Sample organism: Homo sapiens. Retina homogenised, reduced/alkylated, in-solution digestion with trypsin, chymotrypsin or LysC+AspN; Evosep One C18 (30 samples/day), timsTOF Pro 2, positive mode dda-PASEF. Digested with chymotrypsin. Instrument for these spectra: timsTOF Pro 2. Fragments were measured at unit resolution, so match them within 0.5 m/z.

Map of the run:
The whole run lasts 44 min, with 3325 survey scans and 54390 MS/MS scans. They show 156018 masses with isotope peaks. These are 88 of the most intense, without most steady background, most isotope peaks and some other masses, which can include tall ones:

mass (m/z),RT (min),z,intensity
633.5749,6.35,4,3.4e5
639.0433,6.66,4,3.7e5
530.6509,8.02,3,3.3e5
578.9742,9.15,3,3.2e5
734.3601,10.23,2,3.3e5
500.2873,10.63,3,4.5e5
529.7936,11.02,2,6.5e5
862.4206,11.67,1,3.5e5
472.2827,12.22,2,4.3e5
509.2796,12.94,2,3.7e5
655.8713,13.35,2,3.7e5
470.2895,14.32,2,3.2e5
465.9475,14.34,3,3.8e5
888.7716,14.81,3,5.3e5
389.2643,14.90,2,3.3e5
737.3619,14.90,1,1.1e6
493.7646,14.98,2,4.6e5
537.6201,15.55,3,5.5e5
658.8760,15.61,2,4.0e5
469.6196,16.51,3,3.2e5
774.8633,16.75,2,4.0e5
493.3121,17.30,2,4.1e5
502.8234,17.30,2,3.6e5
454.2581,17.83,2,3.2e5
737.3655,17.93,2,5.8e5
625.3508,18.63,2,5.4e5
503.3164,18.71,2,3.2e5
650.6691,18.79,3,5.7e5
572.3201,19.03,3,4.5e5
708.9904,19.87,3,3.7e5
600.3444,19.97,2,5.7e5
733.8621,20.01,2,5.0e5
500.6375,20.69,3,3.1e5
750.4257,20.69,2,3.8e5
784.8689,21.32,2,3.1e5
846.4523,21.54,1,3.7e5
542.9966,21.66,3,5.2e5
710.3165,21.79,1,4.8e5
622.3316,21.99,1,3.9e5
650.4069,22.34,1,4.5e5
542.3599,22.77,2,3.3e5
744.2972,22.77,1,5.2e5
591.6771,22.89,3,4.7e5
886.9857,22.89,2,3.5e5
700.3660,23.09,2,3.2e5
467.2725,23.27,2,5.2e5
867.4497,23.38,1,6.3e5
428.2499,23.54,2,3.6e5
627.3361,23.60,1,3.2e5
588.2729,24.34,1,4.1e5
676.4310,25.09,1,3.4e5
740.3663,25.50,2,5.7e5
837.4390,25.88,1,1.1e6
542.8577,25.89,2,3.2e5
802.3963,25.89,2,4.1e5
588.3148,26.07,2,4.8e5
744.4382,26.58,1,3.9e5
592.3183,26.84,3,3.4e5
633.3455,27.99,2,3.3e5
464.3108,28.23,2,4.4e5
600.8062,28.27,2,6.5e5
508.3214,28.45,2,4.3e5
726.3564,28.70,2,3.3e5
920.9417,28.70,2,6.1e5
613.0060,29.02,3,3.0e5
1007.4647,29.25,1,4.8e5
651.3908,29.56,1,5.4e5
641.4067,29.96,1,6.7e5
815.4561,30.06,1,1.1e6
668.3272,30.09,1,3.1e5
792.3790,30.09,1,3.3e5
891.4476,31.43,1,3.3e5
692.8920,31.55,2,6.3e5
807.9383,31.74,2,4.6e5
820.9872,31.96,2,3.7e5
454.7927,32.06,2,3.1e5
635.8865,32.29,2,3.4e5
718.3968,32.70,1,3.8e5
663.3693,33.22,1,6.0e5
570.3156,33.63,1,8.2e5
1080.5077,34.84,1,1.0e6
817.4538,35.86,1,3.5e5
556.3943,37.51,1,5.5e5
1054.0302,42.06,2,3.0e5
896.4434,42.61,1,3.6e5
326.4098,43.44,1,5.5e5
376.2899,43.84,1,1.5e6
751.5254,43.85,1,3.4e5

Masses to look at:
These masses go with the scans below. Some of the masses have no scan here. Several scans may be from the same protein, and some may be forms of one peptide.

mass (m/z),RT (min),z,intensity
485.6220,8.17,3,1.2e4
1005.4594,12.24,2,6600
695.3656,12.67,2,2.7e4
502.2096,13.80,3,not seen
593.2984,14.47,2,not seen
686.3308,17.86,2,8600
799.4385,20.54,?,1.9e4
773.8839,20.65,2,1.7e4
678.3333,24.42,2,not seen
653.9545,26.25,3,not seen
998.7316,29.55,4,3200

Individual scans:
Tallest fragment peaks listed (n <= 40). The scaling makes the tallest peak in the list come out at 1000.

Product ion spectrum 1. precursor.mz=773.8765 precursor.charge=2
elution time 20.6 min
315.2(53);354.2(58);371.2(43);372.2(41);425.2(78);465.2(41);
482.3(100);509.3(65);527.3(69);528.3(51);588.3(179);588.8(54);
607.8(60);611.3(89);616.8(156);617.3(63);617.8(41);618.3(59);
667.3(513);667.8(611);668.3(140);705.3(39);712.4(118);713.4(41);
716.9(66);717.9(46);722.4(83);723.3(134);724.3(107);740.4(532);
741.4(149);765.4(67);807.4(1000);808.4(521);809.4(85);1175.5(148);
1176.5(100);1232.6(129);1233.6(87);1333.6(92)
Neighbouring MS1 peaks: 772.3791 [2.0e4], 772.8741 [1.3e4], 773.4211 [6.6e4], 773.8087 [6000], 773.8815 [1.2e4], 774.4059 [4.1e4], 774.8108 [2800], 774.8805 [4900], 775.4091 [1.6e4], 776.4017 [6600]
Best match: NVTGPDGVPVEGSRY
Confidence in the match: very strong
From: Y-box-binding protein 3 (YBX3, P16989)
Fragment ions:
315.2(53) = b3;354.2(58) = b4-H2O;371.2(43) = unassigned;372.2(41) = b4;425.2(78) = y3;465.2(41) = y4-NH3;
482.3(100) = y4;509.3(65) = unassigned;527.3(69) = unassigned;528.3(51) = unassigned;588.3(179) = y11 2+;588.8(54) = unassigned;
607.8(60) = y12-H2O 2+;611.3(89) = y5;616.8(156) = y12 2+;617.3(63) = unassigned;617.8(41) = unassigned;618.3(59) = unassigned;
667.3(513) = y13 2+;667.8(611) = unassigned;668.3(140) = unassigned;705.3(39) = unassigned;712.4(118) = a8;713.4(41) = unassigned;
716.9(66) = y14 2+;717.9(46) = unassigned;722.4(83) = b8-H2O;723.3(134) = b8-NH3;724.3(107) = unassigned;740.4(532) = b8;
741.4(149) = b8 iso1;765.4(67) = unassigned;807.4(1000) = y7;808.4(521) = y7 iso1;809.4(85) = unassigned;1175.5(148) = y11;
1176.5(100) = y11 iso1;1232.6(129) = y12;1233.6(87) = y12 iso1;1333.6(92) = y13

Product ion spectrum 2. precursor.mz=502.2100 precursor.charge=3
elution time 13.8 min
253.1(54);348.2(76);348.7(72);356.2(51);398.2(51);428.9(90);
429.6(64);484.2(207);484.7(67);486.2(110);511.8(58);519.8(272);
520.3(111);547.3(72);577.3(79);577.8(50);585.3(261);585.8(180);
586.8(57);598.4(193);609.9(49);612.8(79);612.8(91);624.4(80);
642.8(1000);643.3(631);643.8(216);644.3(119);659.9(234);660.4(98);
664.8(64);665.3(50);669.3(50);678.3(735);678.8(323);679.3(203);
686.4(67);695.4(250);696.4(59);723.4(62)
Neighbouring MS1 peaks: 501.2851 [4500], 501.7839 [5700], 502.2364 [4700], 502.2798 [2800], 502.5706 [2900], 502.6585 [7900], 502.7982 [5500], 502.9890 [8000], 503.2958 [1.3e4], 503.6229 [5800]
Best match: HDKRDAEDAMDAM
Confidence in the match: very strong
From: Serine/arginine-rich splicing factor 2 (SRSF2, Q01130)
Fragment ions:
253.1(54) = b2;348.2(76) = unassigned;348.7(72) = unassigned;356.2(51) = unassigned;398.2(51) = unassigned;428.9(90) = unassigned;
429.6(64) = unassigned;484.2(207) = b8 2+;484.7(67) = unassigned;486.2(110) = unassigned;511.8(58) = unassigned;519.8(272) = b9 2+;
520.3(111) = unassigned;547.3(72) = unassigned;577.3(79) = unassigned;577.8(50) = unassigned;585.3(261) = b10 2+;585.8(180) = unassigned;
586.8(57) = unassigned;598.4(193) = unassigned;609.9(49) = unassigned;612.8(79) = unassigned;612.8(91) = unassigned;624.4(80) = a5;
642.8(1000) = b11 2+;643.3(631) = unassigned;643.8(216) = unassigned;644.3(119) = unassigned;659.9(234) = unassigned;660.4(98) = unassigned;
664.8(64) = unassigned;665.3(50) = unassigned;669.3(50) = unassigned;678.3(735) = b12 2+;678.8(323) = unassigned;679.3(203) = unassigned;
686.4(67) = unassigned;695.4(250) = unassigned;696.4(59) = unassigned;723.4(62) = b6

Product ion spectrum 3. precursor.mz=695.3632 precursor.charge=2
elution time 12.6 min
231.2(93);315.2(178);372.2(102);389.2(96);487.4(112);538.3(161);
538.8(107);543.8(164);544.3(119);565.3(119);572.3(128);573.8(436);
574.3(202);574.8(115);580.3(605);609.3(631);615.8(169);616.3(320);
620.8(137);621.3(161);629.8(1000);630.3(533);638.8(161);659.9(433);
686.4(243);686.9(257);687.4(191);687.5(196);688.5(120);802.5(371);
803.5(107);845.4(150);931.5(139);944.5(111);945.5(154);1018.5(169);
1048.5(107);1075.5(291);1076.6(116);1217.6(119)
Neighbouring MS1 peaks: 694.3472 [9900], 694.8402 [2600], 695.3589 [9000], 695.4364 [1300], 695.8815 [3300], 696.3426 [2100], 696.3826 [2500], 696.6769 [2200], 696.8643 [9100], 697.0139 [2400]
Best match: ATAAGSEDAEKKVL
Confidence in the match: very strong
From: Y-box-binding protein 3 (YBX3, P16989)
Fragment ions:
231.2(93) = y2;315.2(178) = b4;372.2(102) = b5;389.2(96) = unassigned;487.4(112) = y4;538.3(161) = y10 2+;
538.8(107) = unassigned;543.8(164) = unassigned;544.3(119) = unassigned;565.3(119) = unassigned;572.3(128) = unassigned;573.8(436) = y11 2+;
574.3(202) = unassigned;574.8(115) = unassigned;580.3(605) = b12 2+;609.3(631) = y12 2+;615.8(169) = unassigned;616.3(320) = y5;
620.8(137) = unassigned;621.3(161) = unassigned;629.8(1000) = b13 2+;630.3(533) = unassigned;638.8(161) = unassigned;659.9(433) = y13 2+;
686.4(243) = prec-H2O 2+;686.9(257) = unassigned;687.4(191) = unassigned;687.5(196) = y6;688.5(120) = unassigned;802.5(371) = y7;
803.5(107) = y7 iso1;845.4(150) = unassigned;931.5(139) = y8;944.5(111) = unassigned;945.5(154) = unassigned;1018.5(169) = y9;
1048.5(107) = unassigned;1075.5(291) = y10;1076.6(116) = y10 iso1;1217.6(119) = y12

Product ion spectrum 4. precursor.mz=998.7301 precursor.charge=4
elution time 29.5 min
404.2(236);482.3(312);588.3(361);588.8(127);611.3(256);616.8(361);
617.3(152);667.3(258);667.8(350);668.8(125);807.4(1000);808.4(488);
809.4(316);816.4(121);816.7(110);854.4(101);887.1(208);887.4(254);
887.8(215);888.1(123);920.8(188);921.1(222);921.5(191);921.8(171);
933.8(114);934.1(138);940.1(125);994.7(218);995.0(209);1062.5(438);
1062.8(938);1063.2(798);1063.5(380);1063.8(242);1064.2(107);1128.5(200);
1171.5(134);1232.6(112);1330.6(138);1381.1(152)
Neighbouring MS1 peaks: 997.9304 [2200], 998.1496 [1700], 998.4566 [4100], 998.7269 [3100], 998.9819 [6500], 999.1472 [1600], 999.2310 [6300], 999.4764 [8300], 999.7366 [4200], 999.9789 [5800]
Relative to scan 1, the neutral mass is about 2445.15 Da heavier. Recurring here: that scan's y4, y5, y7, y11 2+, y12 and y12 2+.
Best match: LRSVGDGETVEFDVVEGEKGAEAANVTGPDGVPVEGSRY
Confidence in the match: weak
From: Y-box-binding protein 3 (YBX3, P16989), if the peptide is right
Fragment ions:
404.2(236) = y7 2+;482.3(312) = y4;588.3(361) = y11 2+;588.8(127) = unassigned;611.3(256) = y5;616.8(361) = y12 2+;
617.3(152) = unassigned;667.3(258) = b7-H2O or y13 2+;667.8(350) = unassigned;668.8(125) = unassigned;807.4(1000) = y7;808.4(488) = y7 iso1;
809.4(316) = unassigned;816.4(121) = b24 3+;816.7(110) = unassigned;854.4(101) = b25 3+;887.1(208) = unassigned;887.4(254) = b26 3+ or a9;
887.8(215) = unassigned;888.1(123) = unassigned;920.8(188) = unassigned;921.1(222) = b27 3+;921.5(191) = unassigned;921.8(171) = unassigned;
933.8(114) = unassigned;934.1(138) = unassigned;940.1(125) = b28 3+;994.7(218) = unassigned;995.0(209) = unassigned;1062.5(438) = unassigned;
1062.8(938) = b32 3+;1063.2(798) = unassigned;1063.5(380) = unassigned;1063.8(242) = unassigned;1064.2(107) = unassigned;1128.5(200) = unassigned;
1171.5(134) = unassigned;1232.6(112) = y12;1330.6(138) = b26 2+;1381.1(152) = b27 2+

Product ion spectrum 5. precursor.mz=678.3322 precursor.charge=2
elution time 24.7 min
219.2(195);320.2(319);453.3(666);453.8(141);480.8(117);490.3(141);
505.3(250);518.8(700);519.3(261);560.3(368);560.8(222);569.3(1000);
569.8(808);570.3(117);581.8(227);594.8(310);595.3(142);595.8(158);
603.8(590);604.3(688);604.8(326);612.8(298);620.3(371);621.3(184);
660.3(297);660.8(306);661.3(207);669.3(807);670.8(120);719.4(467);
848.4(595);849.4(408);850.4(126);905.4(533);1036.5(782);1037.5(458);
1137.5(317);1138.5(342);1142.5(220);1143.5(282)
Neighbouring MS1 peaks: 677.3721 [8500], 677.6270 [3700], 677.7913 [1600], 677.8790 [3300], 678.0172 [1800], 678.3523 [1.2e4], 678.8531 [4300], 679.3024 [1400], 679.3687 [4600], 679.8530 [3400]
Best match: GRPPPDVEGMTSL
Confidence in the match: very strong
From: Serine/arginine-rich splicing factor 2 (SRSF2, Q01130)
Fragment ions:
219.2(195) = y2;320.2(319) = y3;453.3(666) = b9 2+;453.8(141) = unassigned;480.8(117) = unassigned;490.3(141) = y5-H2O;
505.3(250) = b5;518.8(700) = b10 2+;519.3(261) = unassigned;560.3(368) = unassigned;560.8(222) = unassigned;569.3(1000) = b11 2+;
569.8(808) = unassigned;570.3(117) = unassigned;581.8(227) = unassigned;594.8(310) = unassigned;595.3(142) = unassigned;595.8(158) = unassigned;
603.8(590) = unassigned;604.3(688) = unassigned;604.8(326) = unassigned;612.8(298) = b12 2+;620.3(371) = b6;621.3(184) = b6 iso1;
660.3(297) = unassigned;660.8(306) = unassigned;661.3(207) = unassigned;669.3(807) = prec-H2O 2+;670.8(120) = unassigned;719.4(467) = b7;
848.4(595) = b8;849.4(408) = b8 iso1;850.4(126) = unassigned;905.4(533) = b9;1036.5(782) = b10;1037.5(458) = b10 iso1;
1137.5(317) = b11;1138.5(342) = unassigned;1142.5(220) = y11;1143.5(282) = unassigned

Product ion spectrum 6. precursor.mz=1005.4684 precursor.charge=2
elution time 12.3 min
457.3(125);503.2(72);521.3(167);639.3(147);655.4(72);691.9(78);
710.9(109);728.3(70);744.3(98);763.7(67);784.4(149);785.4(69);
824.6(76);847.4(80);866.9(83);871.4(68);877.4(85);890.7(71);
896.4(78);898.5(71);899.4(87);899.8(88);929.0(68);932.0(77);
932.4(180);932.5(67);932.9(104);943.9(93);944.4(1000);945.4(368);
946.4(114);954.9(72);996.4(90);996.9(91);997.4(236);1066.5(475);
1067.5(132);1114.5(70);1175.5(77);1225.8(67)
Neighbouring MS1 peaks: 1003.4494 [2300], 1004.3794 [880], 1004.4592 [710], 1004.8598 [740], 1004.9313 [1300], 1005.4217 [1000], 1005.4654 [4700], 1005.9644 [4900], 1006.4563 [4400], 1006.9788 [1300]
Best match: KAGEAPTENPAPPTQQSSAE
Confidence in the match: strong
From: Y-box-binding protein 3 (YBX3, P16989)
Fragment ions:
457.3(125) = b5;503.2(72) = y5-H2O;521.3(167) = y5;639.3(147) = unassigned;655.4(72) = b7;691.9(78) = unassigned;
710.9(109) = unassigned;728.3(70) = unassigned;744.3(98) = unassigned;763.7(67) = unassigned;784.4(149) = b8;785.4(69) = b8 iso1;
824.6(76) = unassigned;847.4(80) = y8;866.9(83) = unassigned;871.4(68) = unassigned;877.4(85) = unassigned;890.7(71) = unassigned;
896.4(78) = b18 2+;898.5(71) = b9;899.4(87) = unassigned;899.8(88) = unassigned;929.0(68) = unassigned;932.0(77) = b19 2+;
932.4(180) = unassigned;932.5(67) = unassigned;932.9(104) = unassigned;943.9(93) = unassigned;944.4(1000) = y9;945.4(368) = y9 iso1;
946.4(114) = unassigned;954.9(72) = unassigned;996.4(90) = prec-H2O 2+;996.9(91) = unassigned;997.4(236) = unassigned;1066.5(475) = b11;
1067.5(132) = b11 iso1;1114.5(70) = unassigned;1175.5(77) = unassigned;1225.8(67) = unassigned

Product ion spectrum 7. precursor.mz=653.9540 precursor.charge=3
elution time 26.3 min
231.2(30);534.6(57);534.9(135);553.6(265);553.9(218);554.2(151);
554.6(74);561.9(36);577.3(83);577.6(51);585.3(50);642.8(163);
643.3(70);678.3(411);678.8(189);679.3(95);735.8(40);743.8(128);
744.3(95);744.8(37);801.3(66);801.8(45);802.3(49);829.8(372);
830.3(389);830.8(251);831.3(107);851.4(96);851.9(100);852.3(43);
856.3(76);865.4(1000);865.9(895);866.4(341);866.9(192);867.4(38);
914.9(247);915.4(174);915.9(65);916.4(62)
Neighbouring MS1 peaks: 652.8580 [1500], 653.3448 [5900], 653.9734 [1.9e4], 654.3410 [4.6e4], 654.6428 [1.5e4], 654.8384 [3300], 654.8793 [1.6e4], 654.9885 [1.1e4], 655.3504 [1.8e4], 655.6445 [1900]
Against scan 2, the neutral mass is about 455.23 Da heavier. Recurring here: that scan's b10 2+, b11 2+ and b12 2+.
Best match: HDKRDAEDAMDAMDGAVL
Confidence in the match: very strong
From: Serine/arginine-rich splicing factor 2 (SRSF2, Q01130)
Fragment ions:
231.2(30) = y2;534.6(57) = unassigned;534.9(135) = b14 3+;553.6(265) = b15 3+;553.9(218) = unassigned;554.2(151) = unassigned;
554.6(74) = unassigned;561.9(36) = unassigned;577.3(83) = unassigned;577.6(51) = unassigned;585.3(50) = b10 2+;642.8(163) = b11 2+;
643.3(70) = unassigned;678.3(411) = b12 2+;678.8(189) = unassigned;679.3(95) = unassigned;735.8(40) = unassigned;743.8(128) = b13 2+;
744.3(95) = unassigned;744.8(37) = unassigned;801.3(66) = b14 2+;801.8(45) = unassigned;802.3(49) = unassigned;829.8(372) = b15 2+;
830.3(389) = unassigned;830.8(251) = unassigned;831.3(107) = unassigned;851.4(96) = unassigned;851.9(100) = unassigned;852.3(43) = unassigned;
856.3(76) = b16-H2O 2+;865.4(1000) = b16 2+;865.9(895) = unassigned;866.4(341) = unassigned;866.9(192) = unassigned;867.4(38) = unassigned;
914.9(247) = b17 2+;915.4(174) = unassigned;915.9(65) = unassigned;916.4(62) = unassigned

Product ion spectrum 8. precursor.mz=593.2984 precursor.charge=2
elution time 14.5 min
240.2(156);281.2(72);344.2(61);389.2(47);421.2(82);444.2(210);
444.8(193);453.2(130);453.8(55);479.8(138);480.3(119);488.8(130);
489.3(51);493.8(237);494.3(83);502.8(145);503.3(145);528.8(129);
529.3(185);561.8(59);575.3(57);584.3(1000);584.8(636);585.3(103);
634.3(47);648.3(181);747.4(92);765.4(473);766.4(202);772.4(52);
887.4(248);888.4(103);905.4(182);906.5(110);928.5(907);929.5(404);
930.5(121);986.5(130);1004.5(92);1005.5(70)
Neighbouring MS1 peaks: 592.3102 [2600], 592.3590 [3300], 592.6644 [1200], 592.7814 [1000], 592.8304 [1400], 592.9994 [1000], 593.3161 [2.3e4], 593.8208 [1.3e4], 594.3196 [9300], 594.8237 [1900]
Best match: EKYGRVGDVY
Confidence in the match: very strong
From: Serine/arginine-rich splicing factor 2 (SRSF2, Q01130) (or a close relative)
Fragment ions:
240.2(156) = b2-H2O;281.2(72) = y2;344.2(61) = unassigned;389.2(47) = unassigned;421.2(82) = b3;444.2(210) = unassigned;
444.8(193) = unassigned;453.2(130) = y4;453.8(55) = unassigned;479.8(138) = unassigned;480.3(119) = unassigned;488.8(130) = unassigned;
489.3(51) = unassigned;493.8(237) = unassigned;494.3(83) = unassigned;502.8(145) = b9 2+;503.3(145) = unassigned;528.8(129) = y9 2+;
529.3(185) = unassigned;561.8(59) = unassigned;575.3(57) = unassigned;584.3(1000) = prec-H2O 2+;584.8(636) = unassigned;585.3(103) = unassigned;
634.3(47) = b5;648.3(181) = unassigned;747.4(92) = y7-H2O;765.4(473) = y7;766.4(202) = y7 iso1;772.4(52) = b7-H2O;
887.4(248) = b8-H2O;888.4(103) = unassigned;905.4(182) = b8;906.5(110) = b8 iso1;928.5(907) = y8;929.5(404) = y8 iso1;
930.5(121) = unassigned;986.5(130) = b9-H2O;1004.5(92) = b9;1005.5(70) = b9 iso1

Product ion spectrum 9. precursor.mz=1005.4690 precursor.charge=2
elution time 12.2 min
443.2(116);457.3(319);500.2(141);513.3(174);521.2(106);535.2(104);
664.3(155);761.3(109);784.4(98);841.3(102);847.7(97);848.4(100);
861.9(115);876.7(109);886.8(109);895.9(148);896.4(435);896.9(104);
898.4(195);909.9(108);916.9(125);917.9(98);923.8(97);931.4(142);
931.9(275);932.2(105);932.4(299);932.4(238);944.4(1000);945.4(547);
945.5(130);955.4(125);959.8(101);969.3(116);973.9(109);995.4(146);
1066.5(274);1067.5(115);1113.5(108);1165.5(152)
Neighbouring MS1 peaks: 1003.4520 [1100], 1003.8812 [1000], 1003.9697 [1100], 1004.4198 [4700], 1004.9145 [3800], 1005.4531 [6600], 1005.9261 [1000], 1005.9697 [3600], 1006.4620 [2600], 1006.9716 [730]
The same precursor as scan 6 and at about the same time. The peaks in common include scan 6's b5, b8, b9, b11, b18 2+, y5 and y9.
Best match: KAGEAPTENPAPPTQQSSAE
Confidence in the match: strong
From: Y-box-binding protein 3 (YBX3, P16989)
Fragment ions:
443.2(116) = unassigned;457.3(319) = b5;500.2(141) = unassigned;513.3(174) = unassigned;521.2(106) = y5;535.2(104) = unassigned;
664.3(155) = unassigned;761.3(109) = unassigned;784.4(98) = b8;841.3(102) = unassigned;847.7(97) = unassigned;848.4(100) = unassigned;
861.9(115) = unassigned;876.7(109) = unassigned;886.8(109) = unassigned;895.9(148) = unassigned;896.4(435) = b18 2+;896.9(104) = unassigned;
898.4(195) = b9;909.9(108) = unassigned;916.9(125) = unassigned;917.9(98) = unassigned;923.8(97) = unassigned;931.4(142) = unassigned;
931.9(275) = unassigned;932.2(105) = unassigned;932.4(299) = unassigned;932.4(238) = unassigned;944.4(1000) = y9;945.4(547) = y9 iso1;
945.5(130) = unassigned;955.4(125) = unassigned;959.8(101) = unassigned;969.3(116) = unassigned;973.9(109) = unassigned;995.4(146) = b10;
1066.5(274) = b11;1067.5(115) = b11 iso1;1113.5(108) = unassigned;1165.5(152) = unassigned

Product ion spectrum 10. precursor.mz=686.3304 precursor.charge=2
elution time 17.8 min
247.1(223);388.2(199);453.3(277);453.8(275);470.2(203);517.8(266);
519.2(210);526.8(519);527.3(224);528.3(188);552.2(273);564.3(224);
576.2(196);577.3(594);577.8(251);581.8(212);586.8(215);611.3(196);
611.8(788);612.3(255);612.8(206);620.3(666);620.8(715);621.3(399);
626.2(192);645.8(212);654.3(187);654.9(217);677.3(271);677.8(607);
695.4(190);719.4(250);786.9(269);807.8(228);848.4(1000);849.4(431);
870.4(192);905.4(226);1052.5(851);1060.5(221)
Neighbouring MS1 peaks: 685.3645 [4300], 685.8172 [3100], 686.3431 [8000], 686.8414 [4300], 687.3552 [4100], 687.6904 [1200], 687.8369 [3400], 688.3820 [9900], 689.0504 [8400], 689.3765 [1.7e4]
Relative to scan 5, this peptide measures about 16.00 Da heavier. The peaks in common include scan 5's b6, b7, b8, b9 and b9 2+. Shifted by that mass, divided by the ion's charge: that scan's b10 to 1052.5, b10 2+ to 526.8, b11 2+ to 577.3, b12 2+ to 620.8.
Best match: GRPPPDVEGM(ox)TSL
Confidence in the match: very strong
From: Serine/arginine-rich splicing factor 2 (SRSF2, Q01130)
Fragment ions:
247.1(223) = unassigned;388.2(199) = unassigned;453.3(277) = b9 2+;453.8(275) = unassigned;470.2(203) = unassigned;517.8(266) = unassigned;
519.2(210) = unassigned;526.8(519) = b10 2+;527.3(224) = unassigned;528.3(188) = unassigned;552.2(273) = unassigned;564.3(224) = unassigned;
576.2(196) = unassigned;577.3(594) = b11 2+;577.8(251) = unassigned;581.8(212) = unassigned;586.8(215) = unassigned;611.3(196) = unassigned;
611.8(788) = unassigned;612.3(255) = unassigned;612.8(206) = unassigned;620.3(666) = b6;620.8(715) = b12 2+;621.3(399) = unassigned;
626.2(192) = unassigned;645.8(212) = unassigned;654.3(187) = unassigned;654.9(217) = unassigned;677.3(271) = prec-H2O 2+;677.8(607) = unassigned;
695.4(190) = unassigned;719.4(250) = b7;786.9(269) = unassigned;807.8(228) = unassigned;848.4(1000) = b8;849.4(431) = b8 iso1;
870.4(192) = unassigned;905.4(226) = b9;1052.5(851) = b10;1060.5(221) = unassigned

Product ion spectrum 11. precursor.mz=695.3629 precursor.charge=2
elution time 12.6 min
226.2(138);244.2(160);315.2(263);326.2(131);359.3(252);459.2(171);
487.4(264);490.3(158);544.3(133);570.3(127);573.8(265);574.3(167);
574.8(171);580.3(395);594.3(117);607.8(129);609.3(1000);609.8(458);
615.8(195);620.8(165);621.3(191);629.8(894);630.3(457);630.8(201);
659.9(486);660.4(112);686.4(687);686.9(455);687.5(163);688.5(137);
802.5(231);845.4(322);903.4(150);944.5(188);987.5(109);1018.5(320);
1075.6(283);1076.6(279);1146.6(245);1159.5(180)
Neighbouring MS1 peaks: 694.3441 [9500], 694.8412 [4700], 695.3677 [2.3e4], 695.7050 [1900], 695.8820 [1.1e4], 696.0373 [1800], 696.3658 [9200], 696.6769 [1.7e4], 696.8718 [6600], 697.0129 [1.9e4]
The same precursor as scan 3 and at about the same time. Recurring here: scan 3's y4, y6, y7, y9, y10, y11 2+, y12 2+ and y13 2+.
Best match: ATAAGSEDAEKKVL
Confidence in the match: very strong
From: Y-box-binding protein 3 (YBX3, P16989)
Fragment ions:
226.2(138) = b3-H2O;244.2(160) = b3;315.2(263) = b4;326.2(131) = unassigned;359.3(252) = y3;459.2(171) = b6;
487.4(264) = y4;490.3(158) = unassigned;544.3(133) = unassigned;570.3(127) = b7-H2O;573.8(265) = y11 2+;574.3(167) = unassigned;
574.8(171) = unassigned;580.3(395) = b12 2+;594.3(117) = unassigned;607.8(129) = unassigned;609.3(1000) = y12 2+;609.8(458) = unassigned;
615.8(195) = unassigned;620.8(165) = unassigned;621.3(191) = unassigned;629.8(894) = b13 2+;630.3(457) = unassigned;630.8(201) = unassigned;
659.9(486) = y13 2+;660.4(112) = unassigned;686.4(687) = prec-H2O 2+;686.9(455) = unassigned;687.5(163) = y6;688.5(137) = unassigned;
802.5(231) = y7;845.4(322) = unassigned;903.4(150) = b10;944.5(188) = unassigned;987.5(109) = unassigned;1018.5(320) = y9;
1075.6(283) = y10;1076.6(279) = unassigned;1146.6(245) = y11;1159.5(180) = b12

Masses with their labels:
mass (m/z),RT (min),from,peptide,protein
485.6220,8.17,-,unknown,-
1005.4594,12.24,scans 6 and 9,KAGEAPTENPAPPTQQSSAE,YBX3
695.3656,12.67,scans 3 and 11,ATAAGSEDAEKKVL,YBX3
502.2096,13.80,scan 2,HDKRDAEDAMDAM,SRSF2
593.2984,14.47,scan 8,EKYGRVGDVY,SRSF2 (or a close relative)
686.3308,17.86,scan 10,GRPPPDVEGM(ox)TSL,SRSF2
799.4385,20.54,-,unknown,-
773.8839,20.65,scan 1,NVTGPDGVPVEGSRY,YBX3
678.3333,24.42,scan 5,GRPPPDVEGMTSL,SRSF2
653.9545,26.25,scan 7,HDKRDAEDAMDAMDGAVL,SRSF2
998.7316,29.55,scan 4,LRSVGDGETVEFDVVEGEKGAEAANVTGPDGVPVEGSRY (uncertain),"YBX3, if the peptide is right"

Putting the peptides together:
- Scans 1, 3, 6, 9 and 11: 3 peptides of Y-box-binding protein 3 (YBX3, P16989). These scans cover residues 74-87, 156-170 and 353-372 of its 372 residues. Scan 4 may belong here too.
- Scans 2, 5, 7, 8 and 10: 4 peptides of Serine/arginine-rich splicing factor 2 (SRSF2, Q01130). These scans cover residues 4-16, 35-44 and 63-80 of its 221 residues. 1 of the peptides could also come from a close relative.